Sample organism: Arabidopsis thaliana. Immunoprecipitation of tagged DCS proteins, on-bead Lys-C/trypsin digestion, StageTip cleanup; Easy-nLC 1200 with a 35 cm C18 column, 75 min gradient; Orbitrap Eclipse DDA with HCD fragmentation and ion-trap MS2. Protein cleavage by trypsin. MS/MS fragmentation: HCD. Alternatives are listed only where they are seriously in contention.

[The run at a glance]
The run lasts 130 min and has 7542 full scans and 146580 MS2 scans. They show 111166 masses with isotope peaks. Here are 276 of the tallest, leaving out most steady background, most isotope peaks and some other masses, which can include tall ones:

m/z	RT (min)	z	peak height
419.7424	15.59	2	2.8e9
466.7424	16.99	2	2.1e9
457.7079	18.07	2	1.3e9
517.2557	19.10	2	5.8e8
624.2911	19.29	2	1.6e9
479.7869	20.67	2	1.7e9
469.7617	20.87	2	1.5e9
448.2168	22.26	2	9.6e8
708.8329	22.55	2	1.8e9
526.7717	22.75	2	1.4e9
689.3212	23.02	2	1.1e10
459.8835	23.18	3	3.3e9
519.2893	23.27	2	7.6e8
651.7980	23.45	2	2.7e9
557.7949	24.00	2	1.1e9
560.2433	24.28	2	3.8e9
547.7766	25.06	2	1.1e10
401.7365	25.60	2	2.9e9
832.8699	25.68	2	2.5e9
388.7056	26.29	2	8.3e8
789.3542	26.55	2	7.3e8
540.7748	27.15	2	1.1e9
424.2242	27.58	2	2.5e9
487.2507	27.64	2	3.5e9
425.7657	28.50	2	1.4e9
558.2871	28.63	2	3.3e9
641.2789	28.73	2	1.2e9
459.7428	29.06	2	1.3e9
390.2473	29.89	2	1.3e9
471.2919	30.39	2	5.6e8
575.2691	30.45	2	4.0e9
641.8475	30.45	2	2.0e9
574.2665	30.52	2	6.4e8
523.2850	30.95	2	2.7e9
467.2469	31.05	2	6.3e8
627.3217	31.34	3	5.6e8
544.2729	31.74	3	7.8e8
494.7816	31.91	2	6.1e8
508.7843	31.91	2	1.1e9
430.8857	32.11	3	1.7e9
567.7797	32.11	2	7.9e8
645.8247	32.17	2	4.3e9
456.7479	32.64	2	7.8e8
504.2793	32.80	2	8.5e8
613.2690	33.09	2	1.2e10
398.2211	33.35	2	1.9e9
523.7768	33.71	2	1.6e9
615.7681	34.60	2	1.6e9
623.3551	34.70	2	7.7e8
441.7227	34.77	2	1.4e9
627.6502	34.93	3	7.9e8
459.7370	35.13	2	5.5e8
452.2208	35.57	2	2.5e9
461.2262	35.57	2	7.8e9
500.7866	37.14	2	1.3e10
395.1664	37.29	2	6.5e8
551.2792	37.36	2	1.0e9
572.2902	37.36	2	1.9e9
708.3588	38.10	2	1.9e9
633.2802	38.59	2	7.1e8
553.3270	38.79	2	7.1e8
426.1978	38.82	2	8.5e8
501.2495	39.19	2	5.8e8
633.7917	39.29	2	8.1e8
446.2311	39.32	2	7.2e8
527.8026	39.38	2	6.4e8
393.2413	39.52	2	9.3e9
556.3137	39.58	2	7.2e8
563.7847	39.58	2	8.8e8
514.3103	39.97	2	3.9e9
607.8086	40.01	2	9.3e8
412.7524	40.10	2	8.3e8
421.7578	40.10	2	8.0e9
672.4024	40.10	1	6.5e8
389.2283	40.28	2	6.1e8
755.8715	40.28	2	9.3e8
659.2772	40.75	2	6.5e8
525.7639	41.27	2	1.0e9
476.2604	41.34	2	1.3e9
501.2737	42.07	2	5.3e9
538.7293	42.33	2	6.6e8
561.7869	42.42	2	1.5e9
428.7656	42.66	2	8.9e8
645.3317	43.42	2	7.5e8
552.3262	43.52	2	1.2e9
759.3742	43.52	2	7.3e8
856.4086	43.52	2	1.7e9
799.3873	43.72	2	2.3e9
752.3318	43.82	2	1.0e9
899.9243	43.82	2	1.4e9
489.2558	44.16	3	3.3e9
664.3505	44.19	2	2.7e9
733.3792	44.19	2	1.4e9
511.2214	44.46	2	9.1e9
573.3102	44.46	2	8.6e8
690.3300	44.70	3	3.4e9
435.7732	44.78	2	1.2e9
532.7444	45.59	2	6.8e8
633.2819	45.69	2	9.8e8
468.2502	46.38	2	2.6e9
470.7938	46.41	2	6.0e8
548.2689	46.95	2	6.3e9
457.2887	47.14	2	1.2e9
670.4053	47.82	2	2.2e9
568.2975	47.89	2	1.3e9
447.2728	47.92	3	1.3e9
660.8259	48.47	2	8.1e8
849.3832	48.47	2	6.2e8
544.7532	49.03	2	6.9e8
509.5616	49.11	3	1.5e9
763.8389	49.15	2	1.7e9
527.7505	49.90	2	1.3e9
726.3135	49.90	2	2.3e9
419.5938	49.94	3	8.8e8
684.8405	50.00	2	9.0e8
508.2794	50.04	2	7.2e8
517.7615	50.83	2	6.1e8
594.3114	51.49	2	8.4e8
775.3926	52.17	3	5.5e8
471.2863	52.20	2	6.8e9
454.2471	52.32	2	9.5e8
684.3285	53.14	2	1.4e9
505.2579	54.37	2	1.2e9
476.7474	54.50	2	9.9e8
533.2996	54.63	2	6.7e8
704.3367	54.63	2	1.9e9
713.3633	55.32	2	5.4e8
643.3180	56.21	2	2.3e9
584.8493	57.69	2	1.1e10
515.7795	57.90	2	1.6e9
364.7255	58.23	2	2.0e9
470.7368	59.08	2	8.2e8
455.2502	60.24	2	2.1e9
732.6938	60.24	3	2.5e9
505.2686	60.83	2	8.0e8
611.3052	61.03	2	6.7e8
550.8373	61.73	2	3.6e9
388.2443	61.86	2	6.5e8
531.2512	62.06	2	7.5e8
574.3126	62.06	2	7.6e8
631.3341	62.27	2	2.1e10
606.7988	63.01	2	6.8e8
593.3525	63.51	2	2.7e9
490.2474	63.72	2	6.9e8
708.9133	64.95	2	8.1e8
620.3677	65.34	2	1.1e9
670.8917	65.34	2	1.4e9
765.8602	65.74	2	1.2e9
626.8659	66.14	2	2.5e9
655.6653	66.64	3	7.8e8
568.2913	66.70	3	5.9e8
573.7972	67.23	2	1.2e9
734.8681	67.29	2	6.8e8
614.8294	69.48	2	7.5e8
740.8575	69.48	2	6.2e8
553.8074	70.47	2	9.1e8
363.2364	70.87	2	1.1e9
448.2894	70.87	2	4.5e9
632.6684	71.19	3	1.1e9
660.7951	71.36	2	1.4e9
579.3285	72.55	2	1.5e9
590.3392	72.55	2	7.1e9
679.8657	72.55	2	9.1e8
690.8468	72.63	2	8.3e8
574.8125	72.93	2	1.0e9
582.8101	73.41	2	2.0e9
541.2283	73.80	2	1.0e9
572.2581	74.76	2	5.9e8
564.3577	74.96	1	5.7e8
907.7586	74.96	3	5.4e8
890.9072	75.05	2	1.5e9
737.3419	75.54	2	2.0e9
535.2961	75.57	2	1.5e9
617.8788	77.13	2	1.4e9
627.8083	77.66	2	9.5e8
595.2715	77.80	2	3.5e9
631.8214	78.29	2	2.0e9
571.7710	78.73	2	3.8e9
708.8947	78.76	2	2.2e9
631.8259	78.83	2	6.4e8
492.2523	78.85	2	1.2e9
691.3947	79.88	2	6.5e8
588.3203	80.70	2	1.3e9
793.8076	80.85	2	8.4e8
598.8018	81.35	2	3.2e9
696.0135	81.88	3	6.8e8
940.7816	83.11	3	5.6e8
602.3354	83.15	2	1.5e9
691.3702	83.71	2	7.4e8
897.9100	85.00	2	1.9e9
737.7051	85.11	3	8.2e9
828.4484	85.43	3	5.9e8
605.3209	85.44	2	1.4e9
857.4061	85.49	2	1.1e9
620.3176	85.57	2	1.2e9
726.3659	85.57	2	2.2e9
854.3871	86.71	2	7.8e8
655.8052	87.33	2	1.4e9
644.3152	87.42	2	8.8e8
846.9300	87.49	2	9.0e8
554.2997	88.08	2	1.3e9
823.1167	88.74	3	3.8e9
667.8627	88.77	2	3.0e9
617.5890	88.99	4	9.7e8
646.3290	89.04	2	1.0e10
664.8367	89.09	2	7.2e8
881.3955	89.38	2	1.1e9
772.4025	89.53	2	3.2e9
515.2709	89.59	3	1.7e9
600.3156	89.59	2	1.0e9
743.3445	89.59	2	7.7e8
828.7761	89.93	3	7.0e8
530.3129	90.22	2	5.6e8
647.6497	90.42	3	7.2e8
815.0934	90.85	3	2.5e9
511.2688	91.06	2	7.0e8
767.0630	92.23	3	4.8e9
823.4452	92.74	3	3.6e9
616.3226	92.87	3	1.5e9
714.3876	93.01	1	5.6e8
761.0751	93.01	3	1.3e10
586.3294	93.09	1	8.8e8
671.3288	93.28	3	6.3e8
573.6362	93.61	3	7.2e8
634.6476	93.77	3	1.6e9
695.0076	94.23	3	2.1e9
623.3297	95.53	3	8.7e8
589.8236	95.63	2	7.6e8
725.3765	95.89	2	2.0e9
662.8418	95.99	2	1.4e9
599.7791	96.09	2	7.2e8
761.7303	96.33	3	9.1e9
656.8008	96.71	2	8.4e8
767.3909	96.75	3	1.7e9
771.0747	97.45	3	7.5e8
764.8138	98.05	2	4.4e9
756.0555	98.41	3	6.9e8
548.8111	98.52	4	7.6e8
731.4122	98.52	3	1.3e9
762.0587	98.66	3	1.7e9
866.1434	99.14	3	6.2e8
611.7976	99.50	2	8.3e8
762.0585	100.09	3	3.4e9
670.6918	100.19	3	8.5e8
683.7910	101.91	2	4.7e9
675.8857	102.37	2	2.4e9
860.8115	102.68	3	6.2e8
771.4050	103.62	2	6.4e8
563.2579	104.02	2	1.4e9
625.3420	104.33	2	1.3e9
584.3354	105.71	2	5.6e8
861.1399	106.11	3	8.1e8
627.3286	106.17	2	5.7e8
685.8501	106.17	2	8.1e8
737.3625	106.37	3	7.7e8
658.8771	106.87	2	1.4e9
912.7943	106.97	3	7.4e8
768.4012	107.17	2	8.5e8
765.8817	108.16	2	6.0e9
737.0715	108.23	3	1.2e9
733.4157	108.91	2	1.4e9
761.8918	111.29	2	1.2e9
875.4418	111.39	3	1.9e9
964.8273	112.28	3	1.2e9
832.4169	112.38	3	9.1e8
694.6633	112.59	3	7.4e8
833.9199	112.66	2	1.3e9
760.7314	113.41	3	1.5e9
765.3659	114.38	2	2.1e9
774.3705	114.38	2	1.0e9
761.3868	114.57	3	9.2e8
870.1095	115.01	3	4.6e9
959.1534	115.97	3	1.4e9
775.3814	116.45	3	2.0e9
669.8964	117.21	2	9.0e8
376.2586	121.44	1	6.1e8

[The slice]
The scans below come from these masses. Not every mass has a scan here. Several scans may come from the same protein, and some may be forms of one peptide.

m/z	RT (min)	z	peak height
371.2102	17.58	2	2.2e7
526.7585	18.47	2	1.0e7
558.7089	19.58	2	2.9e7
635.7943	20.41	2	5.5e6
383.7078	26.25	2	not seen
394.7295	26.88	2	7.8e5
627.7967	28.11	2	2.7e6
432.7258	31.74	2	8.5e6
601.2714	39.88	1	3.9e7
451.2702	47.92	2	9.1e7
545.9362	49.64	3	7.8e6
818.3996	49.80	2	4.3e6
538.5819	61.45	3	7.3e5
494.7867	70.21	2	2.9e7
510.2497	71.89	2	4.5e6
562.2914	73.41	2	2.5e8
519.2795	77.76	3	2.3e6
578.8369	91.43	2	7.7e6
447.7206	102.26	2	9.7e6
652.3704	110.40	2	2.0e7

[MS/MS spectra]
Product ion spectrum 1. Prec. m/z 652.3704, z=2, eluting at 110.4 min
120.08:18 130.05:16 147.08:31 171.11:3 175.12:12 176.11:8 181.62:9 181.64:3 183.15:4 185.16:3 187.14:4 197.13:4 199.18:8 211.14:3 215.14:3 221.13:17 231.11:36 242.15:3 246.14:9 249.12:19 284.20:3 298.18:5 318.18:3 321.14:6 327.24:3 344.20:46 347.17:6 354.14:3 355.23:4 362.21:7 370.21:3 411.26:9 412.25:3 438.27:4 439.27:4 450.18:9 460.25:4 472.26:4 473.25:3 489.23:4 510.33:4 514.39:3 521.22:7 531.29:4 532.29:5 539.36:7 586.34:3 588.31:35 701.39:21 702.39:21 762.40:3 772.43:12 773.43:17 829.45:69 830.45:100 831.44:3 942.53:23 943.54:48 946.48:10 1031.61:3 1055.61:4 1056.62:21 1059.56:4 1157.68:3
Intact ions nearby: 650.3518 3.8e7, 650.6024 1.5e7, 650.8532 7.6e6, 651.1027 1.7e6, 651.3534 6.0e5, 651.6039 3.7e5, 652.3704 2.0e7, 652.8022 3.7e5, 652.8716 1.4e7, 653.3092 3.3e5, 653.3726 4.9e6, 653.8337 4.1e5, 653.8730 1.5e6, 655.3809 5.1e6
Best match: FTLLGAIGALGDR (near certain)
Fragment ions:
120.08,F immonium
171.11,int(LG)
175.12,y1
187.14,int(TL-CO)
197.13,int(TL-H2O)
215.14,int(TL)
221.13,a2
231.11,b2-H2O
242.15,int(LGA)
249.12,b2
284.20,int(LLG)
344.20,b3-H2O
347.17,y3
355.23,int(LLGA)
362.21,b3
460.25,y4
531.29,y5
588.31,y6
701.39,y7
772.43,y8
829.45,y9
942.53,y10
1055.61,y11

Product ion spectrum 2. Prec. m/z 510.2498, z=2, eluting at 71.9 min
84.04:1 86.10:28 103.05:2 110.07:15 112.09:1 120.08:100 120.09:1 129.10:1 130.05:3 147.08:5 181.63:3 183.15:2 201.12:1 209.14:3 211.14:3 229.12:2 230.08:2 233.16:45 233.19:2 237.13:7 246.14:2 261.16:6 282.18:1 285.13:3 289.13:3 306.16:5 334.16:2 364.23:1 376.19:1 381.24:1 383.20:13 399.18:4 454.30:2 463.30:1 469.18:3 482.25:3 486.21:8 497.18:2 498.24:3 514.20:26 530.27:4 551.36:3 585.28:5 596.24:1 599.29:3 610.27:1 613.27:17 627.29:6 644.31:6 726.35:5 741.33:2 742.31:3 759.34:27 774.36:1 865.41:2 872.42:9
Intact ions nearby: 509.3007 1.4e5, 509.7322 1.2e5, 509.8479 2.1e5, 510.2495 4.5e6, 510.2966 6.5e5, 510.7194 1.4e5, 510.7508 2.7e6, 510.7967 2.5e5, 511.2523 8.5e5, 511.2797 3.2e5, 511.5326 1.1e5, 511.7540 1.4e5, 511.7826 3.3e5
Best match: FLDNFHVQ (near certain)
Fragment ions:
84.04,Q-NH3 immonium
86.10,L/I immonium
110.07,H immonium
120.08,F immonium
130.05,y1-NH3
147.08,y1
209.14,int(HV-CO)
229.12,y2-NH3
230.08,int(DN)
233.16,a2
237.13,int(HV)
246.14,y2
261.16,b2
285.13,int(FH)
376.19,b3
383.20,y3
399.18,int(NFH)
498.24,int(NFHV)
514.20,int(DNFH)
530.27,y4
627.29,y5-NH3
644.31,y5
741.33,y6-H2O
742.31,y6-NH3
759.34,y6
774.36,b6
872.42,y7

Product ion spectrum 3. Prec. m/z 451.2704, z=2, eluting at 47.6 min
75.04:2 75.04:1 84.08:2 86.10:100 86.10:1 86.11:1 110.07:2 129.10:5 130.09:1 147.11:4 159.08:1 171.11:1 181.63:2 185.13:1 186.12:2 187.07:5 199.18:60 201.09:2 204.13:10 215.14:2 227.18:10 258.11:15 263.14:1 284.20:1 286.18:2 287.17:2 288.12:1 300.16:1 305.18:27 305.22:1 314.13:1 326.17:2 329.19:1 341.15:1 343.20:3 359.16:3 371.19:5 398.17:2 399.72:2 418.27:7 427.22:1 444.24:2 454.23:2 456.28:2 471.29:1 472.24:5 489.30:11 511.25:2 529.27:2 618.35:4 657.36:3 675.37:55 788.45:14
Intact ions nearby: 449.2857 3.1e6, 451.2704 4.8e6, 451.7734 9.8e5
Best match: LLGEALTGK (near certain)
Fragment ions:
84.08,K-NH3 immonium
86.10,L/I immonium
129.10,y1-H2O
130.09,y1-NH3
147.11,y1
159.08,int(TG)
171.11,int(LG)
185.13,int(AL)
186.12,y2-H2O
187.07,int(GE)
199.18,a2
201.09,int(EA)
204.13,y2
215.14,int(LT)
227.18,b2
258.11,int(GEA)
284.20,b3
286.18,int(ALT)
287.17,y3-H2O
300.16,int(LGE)
305.18,y3
343.20,int(ALTG)
371.19,int(LGEA)
418.27,y4
471.29,y5-H2O
489.30,y5
618.35,y6
657.36,y7-H2O
675.37,y7
788.45,y8

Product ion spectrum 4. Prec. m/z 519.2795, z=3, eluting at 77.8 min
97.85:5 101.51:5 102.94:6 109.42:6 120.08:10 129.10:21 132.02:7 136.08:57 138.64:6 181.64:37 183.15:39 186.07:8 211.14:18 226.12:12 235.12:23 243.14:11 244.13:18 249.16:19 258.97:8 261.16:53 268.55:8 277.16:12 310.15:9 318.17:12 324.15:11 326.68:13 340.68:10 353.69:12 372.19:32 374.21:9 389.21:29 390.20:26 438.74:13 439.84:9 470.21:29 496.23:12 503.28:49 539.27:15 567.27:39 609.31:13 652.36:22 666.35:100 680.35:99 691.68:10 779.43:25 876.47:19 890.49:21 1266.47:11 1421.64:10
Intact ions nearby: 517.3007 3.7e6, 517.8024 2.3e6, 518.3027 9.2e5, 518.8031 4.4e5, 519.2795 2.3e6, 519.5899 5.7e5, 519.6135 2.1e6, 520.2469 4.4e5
Best match: IPHFNAPIYLENK (near certain)
Fragment ions:
120.08,F immonium
129.10,y1-H2O
136.08,Y immonium
183.15,a2
211.14,b2
235.12,int(PH)
243.14,y4-H2O 2+
244.13,y2-NH3
249.16,int(IY-CO)
261.16,y2
277.16,int(IY)
340.68,b6 2+
372.19,y3-H2O
389.21,b7 2+
390.20,y3
438.74,y7 2+
470.21,int(HFNA)
496.23,int(PHFN)
503.28,y4
567.27,int(PHFNA)
609.31,b5
652.36,a6
666.35,y5
680.35,b6
779.43,y6
876.47,y7
890.49,b8

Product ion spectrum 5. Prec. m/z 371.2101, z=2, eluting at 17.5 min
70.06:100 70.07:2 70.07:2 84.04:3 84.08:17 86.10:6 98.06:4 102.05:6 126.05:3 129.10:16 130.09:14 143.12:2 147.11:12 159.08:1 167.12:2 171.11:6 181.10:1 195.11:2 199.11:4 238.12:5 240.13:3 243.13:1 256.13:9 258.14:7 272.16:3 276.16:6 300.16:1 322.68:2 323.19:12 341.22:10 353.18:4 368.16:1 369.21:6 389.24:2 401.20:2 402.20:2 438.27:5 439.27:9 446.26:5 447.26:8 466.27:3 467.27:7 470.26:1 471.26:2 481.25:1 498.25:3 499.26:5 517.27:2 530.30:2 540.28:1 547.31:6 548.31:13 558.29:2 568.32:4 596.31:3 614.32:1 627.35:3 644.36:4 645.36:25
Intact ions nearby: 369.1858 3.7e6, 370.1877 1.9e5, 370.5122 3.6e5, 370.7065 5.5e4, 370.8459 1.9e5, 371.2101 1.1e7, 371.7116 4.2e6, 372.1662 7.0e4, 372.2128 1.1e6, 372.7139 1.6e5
Best match: PPTGLEK (near certain)
Fragment ions:
70.06,P immonium
84.04,E-H2O immonium
84.08,K-NH3 immonium
86.10,L/I immonium
102.05,E immonium
129.10,y1-H2O
130.09,y1-NH3
143.12,int(GL-CO)
147.11,y1
159.08,int(TG)
167.12,a2
171.11,int(GL)
181.10,int(PT-H2O)
195.11,b2
199.11,int(PT)
238.12,int(PTG-H2O)
243.13,int(LE)
256.13,int(PTG)
258.14,y2-H2O
272.16,int(TGL)
276.16,y2
300.16,int(GLE)
322.68,y6 2+
353.18,b4
369.21,int(PTGL)
389.24,y3
401.20,int(TGLE)
438.27,a5
446.26,y4
466.27,b5
498.25,int(PTGLE)
547.31,y5
644.36,y6

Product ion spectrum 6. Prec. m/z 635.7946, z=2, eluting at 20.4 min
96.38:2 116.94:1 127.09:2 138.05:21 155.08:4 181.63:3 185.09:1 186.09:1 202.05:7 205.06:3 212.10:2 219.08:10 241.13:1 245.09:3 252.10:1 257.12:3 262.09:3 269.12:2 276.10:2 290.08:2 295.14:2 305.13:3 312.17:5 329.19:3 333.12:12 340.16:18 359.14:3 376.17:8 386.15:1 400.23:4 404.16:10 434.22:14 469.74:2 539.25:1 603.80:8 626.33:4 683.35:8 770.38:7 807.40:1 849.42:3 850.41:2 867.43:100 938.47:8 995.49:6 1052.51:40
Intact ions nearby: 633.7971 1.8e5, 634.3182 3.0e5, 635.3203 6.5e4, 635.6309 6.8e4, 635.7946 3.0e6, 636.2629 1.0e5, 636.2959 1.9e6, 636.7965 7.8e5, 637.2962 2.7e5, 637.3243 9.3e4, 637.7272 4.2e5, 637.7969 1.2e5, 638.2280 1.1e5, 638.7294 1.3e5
Best match: AM[Oxidation]GGAPSGPEAGPR (near certain)
Fragment ions:
155.08,b2-CH4SO
185.09,int(PS)
186.09,int(GGA)
205.06,int(M[Oxidation]G)
212.10,b3-CH4SO
219.08,b2
262.09,int(M[Oxidation]GG)
269.12,b4-CH4SO
276.10,b3
305.13,a4
312.17,y3-NH3
329.19,y3
333.12,b4
340.16,b5-CH4SO
376.17,a5
386.15,b5-H2O
400.23,y4
404.16,b5
434.22,y9 2+
469.74,y10 2+
539.25,int(PSGPEA)
603.80,parent-CH4SO 2+
626.33,y6
683.35,y7
770.38,y8
849.42,y9-H2O
850.41,y9-NH3
867.43,y9
938.47,y10
995.49,y11
1052.51,y12

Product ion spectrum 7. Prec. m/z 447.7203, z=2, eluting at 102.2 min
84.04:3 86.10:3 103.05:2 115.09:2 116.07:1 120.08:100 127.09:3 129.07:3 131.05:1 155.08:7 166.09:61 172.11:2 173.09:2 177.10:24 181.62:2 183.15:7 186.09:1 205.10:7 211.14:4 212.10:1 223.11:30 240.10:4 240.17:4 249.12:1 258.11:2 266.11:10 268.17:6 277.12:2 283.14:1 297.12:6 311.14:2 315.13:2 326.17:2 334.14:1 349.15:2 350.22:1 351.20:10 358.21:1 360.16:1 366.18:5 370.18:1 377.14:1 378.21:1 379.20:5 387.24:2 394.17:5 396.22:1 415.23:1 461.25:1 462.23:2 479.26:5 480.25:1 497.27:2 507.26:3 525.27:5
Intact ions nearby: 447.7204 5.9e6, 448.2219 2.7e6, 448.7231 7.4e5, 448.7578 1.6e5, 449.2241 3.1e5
Best match: EQGPLFGF (near certain)
Fragment ions:
84.04,E-H2O immonium
86.10,L/I immonium
120.08,F immonium
127.09,int(GP-CO)
155.08,int(GP)
166.09,y1
183.15,int(PL-CO)
186.09,int(QG)
205.10,y2-H2O
211.14,int(PL)
223.11,y2
240.10,b2-H2O
258.11,b2
268.17,int(GPL)
283.14,int(QGP)
297.12,b3-H2O
315.13,b3
358.21,int(PLF)
370.18,y3
394.17,b4-H2O
396.22,int(QGPL)
415.23,int(GPLF)
497.27,a5
507.26,b5-H2O
525.27,b5

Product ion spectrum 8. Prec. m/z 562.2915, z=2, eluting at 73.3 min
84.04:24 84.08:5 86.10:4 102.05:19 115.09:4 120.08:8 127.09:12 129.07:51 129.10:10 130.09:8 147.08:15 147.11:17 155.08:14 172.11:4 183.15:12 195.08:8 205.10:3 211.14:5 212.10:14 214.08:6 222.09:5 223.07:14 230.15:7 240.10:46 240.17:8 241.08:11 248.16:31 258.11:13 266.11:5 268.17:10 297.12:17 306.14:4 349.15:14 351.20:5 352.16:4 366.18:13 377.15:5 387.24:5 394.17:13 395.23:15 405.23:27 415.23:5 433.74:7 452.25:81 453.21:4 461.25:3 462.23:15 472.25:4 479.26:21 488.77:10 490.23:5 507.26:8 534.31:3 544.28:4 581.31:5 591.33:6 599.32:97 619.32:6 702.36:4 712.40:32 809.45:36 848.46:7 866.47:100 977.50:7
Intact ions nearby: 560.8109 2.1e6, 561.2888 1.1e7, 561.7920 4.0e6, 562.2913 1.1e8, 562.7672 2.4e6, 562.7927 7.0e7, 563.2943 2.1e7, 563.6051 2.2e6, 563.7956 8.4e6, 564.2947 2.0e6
Against scan 7, this peptide measures about 229.14 Da heavier. Shared peaks include that scan's b2. Moved by the same mass: scan 7's y1 to 395.23 (y3 here), y2 to 452.25 (y4 here), y3 to 599.32 (y5 here).
Best match: EQGPLFGFTK (near certain)
Fragment ions:
84.04,E-H2O immonium
84.08,K-NH3 immonium
86.10,L/I immonium
102.05,a1
120.08,F immonium
127.09,int(GP-CO)
129.10,y1-H2O
130.09,y1-NH3
147.11,y1
155.08,int(GP)
183.15,int(PL-CO)
205.10,int(FG)
211.14,int(PL)
230.15,y2-H2O
240.10,b2-H2O
241.08,b2-NH3
248.16,y2
258.11,b2
268.17,int(GPL)
297.12,b3-H2O
306.14,int(GFT)
352.16,int(FGF)
394.17,b4-H2O
395.23,y3
405.23,y7 2+
415.23,int(GPLF)
433.74,y8 2+
452.25,y4
453.21,int(FGFT)
488.77,y9-H2O 2+
507.26,b5-H2O
581.31,y5-H2O
599.32,y5
712.40,y6
809.45,y7
848.46,y8-H2O
866.47,y8
977.50,y9-NH3

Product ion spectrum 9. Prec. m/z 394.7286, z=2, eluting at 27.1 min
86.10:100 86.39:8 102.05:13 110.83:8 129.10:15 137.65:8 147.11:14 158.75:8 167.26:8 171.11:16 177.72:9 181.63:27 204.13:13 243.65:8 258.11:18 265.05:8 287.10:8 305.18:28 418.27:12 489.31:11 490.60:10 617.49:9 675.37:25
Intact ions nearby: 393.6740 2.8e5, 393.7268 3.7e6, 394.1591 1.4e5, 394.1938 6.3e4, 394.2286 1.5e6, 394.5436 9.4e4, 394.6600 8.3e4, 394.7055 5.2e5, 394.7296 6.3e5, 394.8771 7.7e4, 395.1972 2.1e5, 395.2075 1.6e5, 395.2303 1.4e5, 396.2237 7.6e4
Compared with scan 3, the neutral mass is about 113.08 Da lighter. Recurring here: that scan's y1, y2, y3, y4, y5 and y7. Shifted by that mass: scan 3's b3 to 171.11 (b2 here).
Best match: LGEALTGK (near certain)
Fragment ions:
86.10,L/I immonium
102.05,E immonium
129.10,y1-H2O
147.11,y1
171.11,b2
204.13,y2
258.11,int(GEA)
305.18,y3
418.27,y4
489.31,y5
675.37,y7

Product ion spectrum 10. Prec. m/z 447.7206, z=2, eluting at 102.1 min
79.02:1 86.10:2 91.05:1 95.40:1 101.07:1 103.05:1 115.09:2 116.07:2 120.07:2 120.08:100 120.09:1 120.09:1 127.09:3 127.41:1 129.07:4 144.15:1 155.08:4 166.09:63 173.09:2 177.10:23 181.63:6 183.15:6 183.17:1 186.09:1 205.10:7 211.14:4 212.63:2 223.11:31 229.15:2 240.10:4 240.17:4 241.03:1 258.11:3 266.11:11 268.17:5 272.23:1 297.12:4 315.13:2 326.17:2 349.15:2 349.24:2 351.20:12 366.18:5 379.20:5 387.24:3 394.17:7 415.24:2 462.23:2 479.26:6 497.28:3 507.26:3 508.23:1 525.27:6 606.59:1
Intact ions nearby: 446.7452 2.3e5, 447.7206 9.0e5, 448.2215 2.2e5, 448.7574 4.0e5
The same precursor as scan 7 and at about the same time. Recurring here: that scan's b2, b3, b5, y1 and y2.
Best match: EQGPLFGF (very likely)
Fragment ions:
86.10,L/I immonium
101.07,Q immonium
120.08,F immonium
127.09,int(GP-CO)
155.08,int(GP)
166.09,y1
183.15,int(PL-CO)
186.09,int(QG)
205.10,y2-H2O
211.14,int(PL)
223.11,y2
240.10,b2-H2O
258.11,b2
268.17,int(GPL)
297.12,b3-H2O
315.13,b3
394.17,b4-H2O
415.24,int(GPLF)
507.26,b5-H2O
525.27,b5

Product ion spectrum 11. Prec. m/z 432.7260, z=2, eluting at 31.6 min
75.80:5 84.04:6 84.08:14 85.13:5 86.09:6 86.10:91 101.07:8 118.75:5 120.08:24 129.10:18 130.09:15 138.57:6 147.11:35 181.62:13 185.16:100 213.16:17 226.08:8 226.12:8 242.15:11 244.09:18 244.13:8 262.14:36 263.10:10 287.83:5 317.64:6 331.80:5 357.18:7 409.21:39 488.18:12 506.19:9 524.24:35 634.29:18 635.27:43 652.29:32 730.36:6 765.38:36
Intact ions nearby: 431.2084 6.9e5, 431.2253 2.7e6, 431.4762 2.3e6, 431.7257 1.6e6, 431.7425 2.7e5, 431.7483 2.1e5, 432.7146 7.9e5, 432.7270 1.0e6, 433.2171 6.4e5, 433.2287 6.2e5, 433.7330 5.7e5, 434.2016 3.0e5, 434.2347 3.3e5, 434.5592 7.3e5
Best match: VLQDFDK (near certain)
Fragment ions:
84.04,Q-NH3 immonium
84.08,K-NH3 immonium
86.10,L/I immonium
101.07,Q immonium
120.08,F immonium
129.10,y1-H2O
130.09,y1-NH3
147.11,y1
185.16,a2
213.16,b2
242.15,int(LQ)
244.09,int(QD)
244.13,y2-H2O
262.14,y2
263.10,int(DF)
317.64,y5-H2O 2+
357.18,int(LQD)
409.21,y3
506.19,int(QDFD)
524.24,y4
634.29,y5-H2O
635.27,y5-NH3
652.29,y5
765.38,y6

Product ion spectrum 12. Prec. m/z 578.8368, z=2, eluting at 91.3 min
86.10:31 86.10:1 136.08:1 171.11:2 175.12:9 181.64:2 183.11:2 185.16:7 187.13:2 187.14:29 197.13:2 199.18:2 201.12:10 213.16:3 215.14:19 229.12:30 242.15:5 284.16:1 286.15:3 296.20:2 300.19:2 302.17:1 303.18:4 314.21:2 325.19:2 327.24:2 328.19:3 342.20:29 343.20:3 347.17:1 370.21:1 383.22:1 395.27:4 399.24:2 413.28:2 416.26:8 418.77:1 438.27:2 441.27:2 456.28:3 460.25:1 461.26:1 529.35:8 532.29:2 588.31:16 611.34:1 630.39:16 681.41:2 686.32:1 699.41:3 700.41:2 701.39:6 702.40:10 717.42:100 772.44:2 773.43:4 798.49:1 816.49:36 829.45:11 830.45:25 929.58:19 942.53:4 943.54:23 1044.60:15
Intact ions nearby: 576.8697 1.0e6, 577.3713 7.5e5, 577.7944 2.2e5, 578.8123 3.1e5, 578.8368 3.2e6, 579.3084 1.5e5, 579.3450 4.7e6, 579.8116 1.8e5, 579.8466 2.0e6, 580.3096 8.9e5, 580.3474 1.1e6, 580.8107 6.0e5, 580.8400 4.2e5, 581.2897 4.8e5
Compared with scan 1, this peptide measures about 147.07 Da lighter. Shared peaks include that scan's y1, y3, y4, y6, y7, y8, y9 and y10. Shifted by that mass: scan 1's b3 to 215.14 (b2 here).
Best match: TLLGAIGALGDR (near certain)
Fragment ions:
86.10,L/I immonium
175.12,y1
187.14,a2
197.13,b2-H2O
215.14,b2
242.15,int(LGA)
347.17,y3
438.27,b5-H2O
456.28,b5
460.25,y4
588.31,y6
701.39,y7
772.44,y8
829.45,y9
942.53,y10

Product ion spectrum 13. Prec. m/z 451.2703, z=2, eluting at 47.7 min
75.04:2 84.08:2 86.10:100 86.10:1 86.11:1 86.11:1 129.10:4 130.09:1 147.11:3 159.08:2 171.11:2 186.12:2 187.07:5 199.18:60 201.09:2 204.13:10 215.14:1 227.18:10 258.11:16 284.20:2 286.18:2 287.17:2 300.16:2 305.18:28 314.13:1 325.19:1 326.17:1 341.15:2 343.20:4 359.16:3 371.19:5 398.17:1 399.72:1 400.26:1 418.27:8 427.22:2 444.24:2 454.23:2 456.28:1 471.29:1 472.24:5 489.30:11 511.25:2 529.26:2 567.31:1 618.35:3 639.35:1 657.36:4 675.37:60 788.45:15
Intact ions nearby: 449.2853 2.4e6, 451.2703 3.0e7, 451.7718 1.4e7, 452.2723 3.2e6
Same precursor as scan 3 and at about the same time. The peaks in common include that scan's y1, y2, y3, y4, y5, y6, y7 and y8.
Best match: LLGEALTGK (near certain)
Fragment ions:
84.08,K-NH3 immonium
86.10,L/I immonium
129.10,y1-H2O
130.09,y1-NH3
147.11,y1
159.08,int(TG)
171.11,int(LG)
186.12,y2-H2O
187.07,int(GE)
199.18,a2
201.09,int(EA)
204.13,y2
215.14,int(LT)
227.18,b2
258.11,int(GEA)
284.20,b3
286.18,int(ALT)
287.17,y3-H2O
300.16,int(LGE)
305.18,y3
343.20,int(ALTG)
371.19,int(LGEA)
400.26,y4-H2O
418.27,y4
471.29,y5-H2O
489.30,y5
618.35,y6
657.36,y7-H2O
675.37,y7
788.45,y8

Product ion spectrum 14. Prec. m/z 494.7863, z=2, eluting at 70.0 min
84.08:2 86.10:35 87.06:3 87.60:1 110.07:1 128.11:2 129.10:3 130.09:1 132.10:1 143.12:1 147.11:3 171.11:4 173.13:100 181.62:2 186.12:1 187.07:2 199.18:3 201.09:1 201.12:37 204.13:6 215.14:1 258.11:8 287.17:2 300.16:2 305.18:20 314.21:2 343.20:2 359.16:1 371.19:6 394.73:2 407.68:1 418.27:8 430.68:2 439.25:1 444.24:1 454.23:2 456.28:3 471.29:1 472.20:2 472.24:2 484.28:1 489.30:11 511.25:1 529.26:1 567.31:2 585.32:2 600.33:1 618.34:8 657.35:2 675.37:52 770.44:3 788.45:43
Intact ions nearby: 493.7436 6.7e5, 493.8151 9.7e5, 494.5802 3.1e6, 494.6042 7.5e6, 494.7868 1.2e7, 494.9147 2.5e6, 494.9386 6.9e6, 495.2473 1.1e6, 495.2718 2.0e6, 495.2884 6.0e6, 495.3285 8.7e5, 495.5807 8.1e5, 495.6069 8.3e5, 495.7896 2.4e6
Relative to scan 3, this peptide measures about 87.03 Da heavier. Recurring here: scan 3's y1, y2, y3, y4, y5, y6, y7 and y8. Moved by the same mass: that scan's b2 to 314.21 (b3 here).
Best match: SLLGEALTGK (near certain)
Fragment ions:
84.08,K-NH3 immonium
86.10,L/I immonium
129.10,y1-H2O
130.09,y1-NH3
143.12,int(LG-CO)
147.11,y1
171.11,int(LG)
173.13,a2
186.12,y2-H2O
187.07,int(GE)
201.09,int(EA)
201.12,b2
204.13,y2
215.14,int(LT)
258.11,int(GEA)
287.17,y3-H2O
300.16,int(LGE)
305.18,y3
314.21,b3
343.20,int(ALTG)
371.19,int(LGEA)
394.73,y8 2+
418.27,y4
471.29,y5-H2O
489.30,y5
600.33,y6-H2O
618.34,y6
657.35,y7-H2O
675.37,y7
770.44,y8-H2O
788.45,y8

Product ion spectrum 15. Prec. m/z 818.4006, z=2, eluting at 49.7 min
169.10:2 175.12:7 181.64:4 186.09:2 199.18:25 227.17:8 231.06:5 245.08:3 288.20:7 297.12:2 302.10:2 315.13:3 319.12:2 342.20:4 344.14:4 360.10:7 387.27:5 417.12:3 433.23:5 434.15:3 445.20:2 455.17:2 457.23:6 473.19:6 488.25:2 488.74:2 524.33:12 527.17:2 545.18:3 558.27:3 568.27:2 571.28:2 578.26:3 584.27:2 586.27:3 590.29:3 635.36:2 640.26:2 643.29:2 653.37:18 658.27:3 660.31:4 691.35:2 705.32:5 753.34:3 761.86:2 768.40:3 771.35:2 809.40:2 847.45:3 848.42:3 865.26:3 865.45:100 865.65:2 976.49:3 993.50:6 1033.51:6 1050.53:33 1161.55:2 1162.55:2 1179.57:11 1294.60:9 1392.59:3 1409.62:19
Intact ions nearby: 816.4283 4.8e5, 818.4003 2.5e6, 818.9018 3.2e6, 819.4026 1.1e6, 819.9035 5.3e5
Best match: LLDDEGQPDEHVIR (near certain)
Fragment ions:
175.12,y1
186.09,int(GQ)
199.18,a2
227.17,b2
231.06,int(DD)
245.08,int(DE)
288.20,y2
297.12,int(EGQ-H2O)
302.10,int(DEG)
315.13,int(EGQ)
342.20,b3
344.14,int(LDD)
360.10,int(DDE)
387.27,y3
417.12,int(DDEG)
433.23,y7 2+
457.23,b4
473.19,int(LDDE)
488.25,y8-H2O 2+
488.74,y8-NH3 2+
524.33,y4
558.27,a5
568.27,b5-H2O
578.26,int(PDEHV)
586.27,b5
590.29,y10 2+
635.36,y5-H2O
643.29,b6
653.37,y5
705.32,y12 2+
753.34,b7-H2O
761.86,y13 2+
768.40,y6
771.35,b7
809.40,parent-H2O 2+
848.42,y7-NH3
865.45,y7
993.50,y8
1033.51,y9-NH3
1050.53,y9
1162.55,y10-NH3
1179.57,y10
1294.60,y11
1392.59,y12-NH3
1409.62,y12

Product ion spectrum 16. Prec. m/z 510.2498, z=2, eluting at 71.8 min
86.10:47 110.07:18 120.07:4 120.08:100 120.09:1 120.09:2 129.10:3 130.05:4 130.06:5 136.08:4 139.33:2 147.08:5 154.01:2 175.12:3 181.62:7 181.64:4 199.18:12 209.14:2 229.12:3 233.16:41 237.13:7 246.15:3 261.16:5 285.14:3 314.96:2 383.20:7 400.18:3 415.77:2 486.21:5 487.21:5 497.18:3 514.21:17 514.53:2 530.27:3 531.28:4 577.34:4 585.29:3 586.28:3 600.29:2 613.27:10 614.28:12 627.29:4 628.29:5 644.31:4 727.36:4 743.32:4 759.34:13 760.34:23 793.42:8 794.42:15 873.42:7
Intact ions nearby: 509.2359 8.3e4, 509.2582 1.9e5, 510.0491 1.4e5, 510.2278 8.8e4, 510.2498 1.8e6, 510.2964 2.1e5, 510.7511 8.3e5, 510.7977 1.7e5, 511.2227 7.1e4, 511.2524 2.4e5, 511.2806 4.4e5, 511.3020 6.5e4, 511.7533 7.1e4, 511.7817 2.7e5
The same precursor as scan 2 and at about the same time. Shared peaks include that scan's b2, y1, y2, y3, y4, y5 and y6.
Best match: FLDNFHVQ (near certain)
Fragment ions:
86.10,L/I immonium
110.07,H immonium
120.08,F immonium
130.05,y1-NH3
147.08,y1
209.14,int(HV-CO)
229.12,y2-NH3
233.16,a2
237.13,int(HV)
246.15,y2
261.16,b2
285.14,int(FH)
383.20,y3
514.21,int(DNFH)
530.27,y4
627.29,y5-NH3
644.31,y5
759.34,y6
873.42,b7

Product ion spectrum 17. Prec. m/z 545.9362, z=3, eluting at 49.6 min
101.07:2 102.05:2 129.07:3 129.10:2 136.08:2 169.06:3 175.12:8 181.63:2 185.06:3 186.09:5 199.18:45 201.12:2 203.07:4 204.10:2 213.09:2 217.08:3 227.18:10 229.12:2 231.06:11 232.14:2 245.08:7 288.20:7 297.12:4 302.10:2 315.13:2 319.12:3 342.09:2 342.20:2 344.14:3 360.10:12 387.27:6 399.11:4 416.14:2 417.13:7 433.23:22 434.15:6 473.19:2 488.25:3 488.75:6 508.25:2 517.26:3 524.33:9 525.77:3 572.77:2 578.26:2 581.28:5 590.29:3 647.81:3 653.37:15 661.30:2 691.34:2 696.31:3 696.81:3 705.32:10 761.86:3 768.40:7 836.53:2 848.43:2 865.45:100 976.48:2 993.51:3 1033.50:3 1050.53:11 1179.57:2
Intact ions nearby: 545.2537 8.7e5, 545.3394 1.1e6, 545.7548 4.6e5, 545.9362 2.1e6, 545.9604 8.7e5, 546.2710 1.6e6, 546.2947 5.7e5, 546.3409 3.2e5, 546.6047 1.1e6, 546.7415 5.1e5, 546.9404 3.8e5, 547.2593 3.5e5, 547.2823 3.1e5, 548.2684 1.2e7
Same neutral mass as scan 15, at another charge and at about the same time. Recurring here: scan 15's y7, y7 2+, y8, y9, y10, y10 2+, y12 2+ and y13 2+.
Best match: LLDDEGQPDEHVIR (near certain)
Fragment ions:
101.07,Q immonium
102.05,E immonium
175.12,y1
186.09,int(GQ)
199.18,a2
201.12,int(LD-CO)
203.07,int(DD-CO)
213.09,int(PD)
217.08,int(DE-CO)
227.18,b2
229.12,int(LD)
231.06,int(DD)
245.08,int(DE)
288.20,y2
297.12,int(EGQ-H2O)
302.10,int(DEG)
315.13,int(EGQ)
342.09,int(DDE-H2O)
342.20,b3
344.14,int(LDD)
360.10,int(DDE)
387.27,y3
417.13,int(DDEG)
433.23,y7 2+
473.19,int(LDDE)
488.25,y8-H2O 2+
488.75,y8-NH3 2+
517.26,y9-NH3 2+
524.33,y4
525.77,y9 2+
578.26,int(PDEHV)
581.28,y10-H2O 2+
590.29,y10 2+
647.81,y11 2+
653.37,y5
691.34,int(PDEHVI)
696.31,y12-H2O 2+
696.81,y12-NH3 2+
705.32,y12 2+
761.86,y13 2+
768.40,y6
848.43,y7-NH3
865.45,y7
976.48,y8-NH3
993.51,y8
1033.50,y9-NH3
1050.53,y9
1179.57,y10

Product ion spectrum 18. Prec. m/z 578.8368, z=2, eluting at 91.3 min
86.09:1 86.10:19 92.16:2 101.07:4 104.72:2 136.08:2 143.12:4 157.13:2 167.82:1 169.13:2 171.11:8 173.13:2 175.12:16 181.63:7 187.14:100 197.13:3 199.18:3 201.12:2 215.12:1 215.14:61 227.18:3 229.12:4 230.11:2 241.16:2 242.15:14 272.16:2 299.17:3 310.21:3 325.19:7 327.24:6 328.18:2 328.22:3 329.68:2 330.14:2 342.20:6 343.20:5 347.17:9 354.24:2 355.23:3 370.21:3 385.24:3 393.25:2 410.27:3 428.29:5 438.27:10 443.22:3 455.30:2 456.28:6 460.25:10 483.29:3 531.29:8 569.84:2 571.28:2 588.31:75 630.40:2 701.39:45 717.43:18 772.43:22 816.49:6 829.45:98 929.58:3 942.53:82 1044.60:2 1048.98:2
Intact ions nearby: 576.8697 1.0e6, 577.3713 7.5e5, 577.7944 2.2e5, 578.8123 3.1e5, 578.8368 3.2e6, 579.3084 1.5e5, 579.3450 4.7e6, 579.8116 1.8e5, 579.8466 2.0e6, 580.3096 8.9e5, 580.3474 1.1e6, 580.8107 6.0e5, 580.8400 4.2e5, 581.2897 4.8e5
Same precursor as scan 12 and at about the same time. Recurring here: that scan's y1, y3, y4, y6, y7, y8, y9 and y10.
Best match: TLLGAIGALGDR (near certain)
Fragment ions:
86.10,L/I immonium
143.12,int(LG-CO)
171.11,int(LG)
175.12,y1
187.14,a2
197.13,b2-H2O
199.18,int(LL-CO)
215.14,b2
227.18,int(LL)
242.15,int(LGA)
299.17,int(GAIG)
310.21,b3-H2O
328.22,b3
330.14,y3-NH3
347.17,y3
355.23,int(LLGA)
385.24,b4
428.29,a5
438.27,b5-H2O
443.22,y4-NH3
456.28,b5
460.25,y4
531.29,y5
569.84,parent-H2O 2+
571.28,y6-NH3
588.31,y6
701.39,y7
772.43,y8
829.45,y9
942.53,y10

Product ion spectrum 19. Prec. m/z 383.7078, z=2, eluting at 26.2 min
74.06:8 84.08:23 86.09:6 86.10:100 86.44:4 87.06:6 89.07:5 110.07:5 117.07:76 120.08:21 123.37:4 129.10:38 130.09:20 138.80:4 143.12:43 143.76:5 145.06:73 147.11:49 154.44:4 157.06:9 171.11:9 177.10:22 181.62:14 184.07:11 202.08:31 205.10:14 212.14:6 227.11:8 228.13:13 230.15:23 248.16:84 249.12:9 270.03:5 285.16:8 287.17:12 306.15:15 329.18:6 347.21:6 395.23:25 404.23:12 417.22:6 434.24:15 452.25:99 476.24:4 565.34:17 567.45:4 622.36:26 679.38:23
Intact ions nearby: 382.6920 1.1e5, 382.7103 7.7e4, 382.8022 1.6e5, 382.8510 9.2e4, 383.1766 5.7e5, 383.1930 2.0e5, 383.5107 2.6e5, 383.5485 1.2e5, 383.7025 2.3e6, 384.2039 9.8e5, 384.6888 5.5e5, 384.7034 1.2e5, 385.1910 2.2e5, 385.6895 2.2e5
Best match: SGGIGFTK (near certain)
Fragment ions:
74.06,T immonium
84.08,K-NH3 immonium
86.10,L/I immonium
117.07,a2
120.08,F immonium
129.10,y1-H2O
130.09,y1-NH3
143.12,int(GI-CO)
145.06,b2
147.11,y1
171.11,int(GI)
177.10,int(GF-CO)
184.07,b3-H2O
202.08,b3
205.10,int(GF)
228.13,int(GGI)
230.15,y2-H2O
248.16,y2
249.12,int(FT)
285.16,int(GGIG)
306.15,int(GFT)
395.23,y3
434.24,y4-H2O
452.25,y4
565.34,y5
622.36,y6
679.38,y7

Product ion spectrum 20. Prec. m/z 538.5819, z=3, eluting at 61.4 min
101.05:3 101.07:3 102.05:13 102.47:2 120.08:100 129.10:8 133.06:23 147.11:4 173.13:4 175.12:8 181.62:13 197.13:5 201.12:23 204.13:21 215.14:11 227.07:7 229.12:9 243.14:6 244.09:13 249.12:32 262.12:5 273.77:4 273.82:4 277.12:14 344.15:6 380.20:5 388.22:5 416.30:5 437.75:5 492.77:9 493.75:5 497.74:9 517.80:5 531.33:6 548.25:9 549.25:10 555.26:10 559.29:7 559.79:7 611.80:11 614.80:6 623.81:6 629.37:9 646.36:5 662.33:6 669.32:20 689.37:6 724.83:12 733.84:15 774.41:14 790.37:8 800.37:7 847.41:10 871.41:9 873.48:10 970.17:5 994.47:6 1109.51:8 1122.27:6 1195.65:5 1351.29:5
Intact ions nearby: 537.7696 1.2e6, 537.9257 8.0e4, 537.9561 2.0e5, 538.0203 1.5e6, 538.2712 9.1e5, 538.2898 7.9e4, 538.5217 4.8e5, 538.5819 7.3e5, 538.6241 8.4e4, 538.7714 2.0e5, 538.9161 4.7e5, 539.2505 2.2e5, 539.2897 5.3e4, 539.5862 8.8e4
Best match: FEDIDFDKDDAVGK (near certain)
Fragment ions:
102.05,E immonium
120.08,F immonium
129.10,y1-H2O
147.11,y1
201.12,int(DI-CO)
204.13,y2
229.12,int(DI)
249.12,a2
277.12,b2
344.15,int(DID)
497.74,y9 2+
555.26,y10 2+
611.80,y11 2+
669.32,y12 2+
724.83,y13-H2O 2+
733.84,y13 2+
847.41,y8
994.47,y9
1109.51,y10

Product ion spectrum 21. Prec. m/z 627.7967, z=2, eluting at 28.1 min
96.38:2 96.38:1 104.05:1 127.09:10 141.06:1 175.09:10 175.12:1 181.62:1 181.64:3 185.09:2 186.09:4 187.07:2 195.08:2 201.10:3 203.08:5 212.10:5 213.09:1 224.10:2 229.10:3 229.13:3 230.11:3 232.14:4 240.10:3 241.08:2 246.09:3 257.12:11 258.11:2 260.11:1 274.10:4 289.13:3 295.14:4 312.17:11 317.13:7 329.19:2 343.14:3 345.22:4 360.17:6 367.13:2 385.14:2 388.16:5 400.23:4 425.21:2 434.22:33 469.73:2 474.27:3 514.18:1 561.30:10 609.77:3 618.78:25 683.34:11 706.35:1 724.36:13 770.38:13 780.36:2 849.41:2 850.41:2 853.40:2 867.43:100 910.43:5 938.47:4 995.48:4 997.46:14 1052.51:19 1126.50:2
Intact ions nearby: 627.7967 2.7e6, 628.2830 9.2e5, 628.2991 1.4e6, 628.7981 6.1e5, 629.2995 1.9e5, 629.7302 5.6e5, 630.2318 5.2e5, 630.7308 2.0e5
Relative to scan 6, this peptide measures about 16.00 Da lighter. Shared peaks include that scan's y7, y8, y9, y9 2+, y10, y10 2+, y11 and y12. Moved by the same mass: scan 6's b2 to 203.08, b3 to 260.11, b4 to 317.13, b5 to 388.16.
Best match: AMGGAPSGPEAGPR (near certain)
Fragment ions:
104.05,M immonium
175.09,a2
175.12,y1
185.09,int(PS)
186.09,int(GGA)
203.08,b2
240.10,int(EAG-H2O)
246.09,int(MGG)
258.11,int(EAG)
260.11,b3
289.13,a4
312.17,y3-NH3
317.13,b4
329.19,y3
360.17,a5
388.16,b5
400.23,y4
425.21,y9-H2O 2+
434.22,y9 2+
469.73,y10 2+
683.34,y7
770.38,y8
849.41,y9-H2O
850.41,y9-NH3
867.43,y9
938.47,y10
995.48,y11
1052.51,y12

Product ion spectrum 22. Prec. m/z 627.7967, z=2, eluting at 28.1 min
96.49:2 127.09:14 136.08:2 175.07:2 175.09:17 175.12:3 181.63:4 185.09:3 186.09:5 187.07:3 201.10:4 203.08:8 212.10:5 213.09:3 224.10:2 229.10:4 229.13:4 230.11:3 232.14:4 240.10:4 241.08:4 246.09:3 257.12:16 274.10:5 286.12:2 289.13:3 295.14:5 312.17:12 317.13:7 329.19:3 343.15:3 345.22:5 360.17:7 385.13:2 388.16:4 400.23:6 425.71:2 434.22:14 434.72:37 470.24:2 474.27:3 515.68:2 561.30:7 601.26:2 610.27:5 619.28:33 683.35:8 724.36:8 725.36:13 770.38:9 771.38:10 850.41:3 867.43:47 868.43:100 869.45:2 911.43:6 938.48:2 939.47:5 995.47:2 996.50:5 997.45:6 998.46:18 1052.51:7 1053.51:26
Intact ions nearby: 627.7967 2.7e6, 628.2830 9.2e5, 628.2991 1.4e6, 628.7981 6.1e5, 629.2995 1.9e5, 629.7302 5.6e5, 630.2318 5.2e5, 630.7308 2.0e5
Same precursor as scan 21 and at about the same time. The peaks in common include scan 21's y1, y3, y4, y7, y8, y9, y9 2+ and y12.
Best match: AMGGAPSGPEAGPR (near certain)
Fragment ions:
175.09,a2
175.12,y1
186.09,int(GGA)
203.08,b2
246.09,int(MGG)
289.13,a4
312.17,y3-NH3
317.13,b4
329.19,y3
360.17,a5
388.16,b5
400.23,y4
434.22,y9 2+
619.28,parent-NH3 2+
683.35,y7
770.38,y8
867.43,y9
1052.51,y12

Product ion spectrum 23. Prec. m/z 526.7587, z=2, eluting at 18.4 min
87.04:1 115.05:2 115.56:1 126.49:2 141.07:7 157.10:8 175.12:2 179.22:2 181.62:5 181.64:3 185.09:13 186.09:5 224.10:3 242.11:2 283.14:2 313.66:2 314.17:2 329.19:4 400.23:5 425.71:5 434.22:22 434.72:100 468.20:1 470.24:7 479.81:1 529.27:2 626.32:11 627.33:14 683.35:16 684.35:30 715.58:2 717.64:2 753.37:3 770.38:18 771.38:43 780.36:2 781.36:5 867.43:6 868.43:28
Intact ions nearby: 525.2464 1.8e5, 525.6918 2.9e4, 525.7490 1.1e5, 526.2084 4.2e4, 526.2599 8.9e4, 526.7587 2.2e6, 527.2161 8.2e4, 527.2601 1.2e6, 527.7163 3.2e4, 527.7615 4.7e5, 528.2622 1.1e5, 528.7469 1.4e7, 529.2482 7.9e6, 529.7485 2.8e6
Compared with scan 21, this peptide measures about 202.08 Da lighter. Shared peaks include scan 21's y1, y3, y4, y7, y8, y9 and y9 2+. Moved by the same mass: scan 21's b4 to 115.05 (b2 here), b5 to 186.09 (b3 here).
Best match: GGAPSGPEAGPR (near certain)
Fragment ions:
115.05,b2
175.12,y1
186.09,b3
224.10,int(PSG-H2O)
242.11,int(PSG)
283.14,b4
313.66,y6 2+
329.19,y3
400.23,y4
434.22,y9 2+
468.20,int(PSGPE)
529.27,y5
626.32,y6
683.35,y7
770.38,y8
867.43,y9

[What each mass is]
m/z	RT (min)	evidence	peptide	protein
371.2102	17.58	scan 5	PPTGLEK	PSBS
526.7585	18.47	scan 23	GGAPSGPEAGPR	NCL
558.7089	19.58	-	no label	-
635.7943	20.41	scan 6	AM[Oxidation]GGAPSGPEAGPR	NCL
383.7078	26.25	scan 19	SGGIGFTK	PSBS
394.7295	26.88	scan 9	LGEALTGK	PSBS
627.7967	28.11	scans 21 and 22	AMGGAPSGPEAGPR	NCL
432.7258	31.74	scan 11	VLQDFDK	NCL
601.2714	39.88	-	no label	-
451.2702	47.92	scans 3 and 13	LLGEALTGK	PSBS
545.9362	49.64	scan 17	LLDDEGQPDEHVIR	NCL
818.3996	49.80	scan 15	LLDDEGQPDEHVIR	NCL
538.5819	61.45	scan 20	FEDIDFDKDDAVGK	NCL
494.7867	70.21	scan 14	SLLGEALTGK	PSBS
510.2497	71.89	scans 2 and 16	FLDNFHVQ	NCL
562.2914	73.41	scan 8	EQGPLFGFTK	PSBS
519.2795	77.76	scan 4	IPHFNAPIYLENK	At3g03920
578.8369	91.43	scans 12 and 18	TLLGAIGALGDR	PSBS
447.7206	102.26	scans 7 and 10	EQGPLFGF	PSBS
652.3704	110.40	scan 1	FTLLGAIGALGDR	PSBS

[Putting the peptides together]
- Scans 1, 3, 5, 7, 8, 9, 10, 12, 13, 14, 18 and 19: 9 peptides of Photosystem II 22 kDa protein, chloroplastic (PSBS, Q9XF91). These scans cover residues 80-87, 104-113, 140-152, 159-165 and 182-191 of its 265 residues.
- Scans 2, 6, 11, 15, 16, 17, 20, 21, 22 and 23: 6 peptides of Sodium/calcium exchanger NCL (NCL, Q8L636). These scans cover residues 292-305, 333-353, 375-388 and 392-399 of its 585 residues.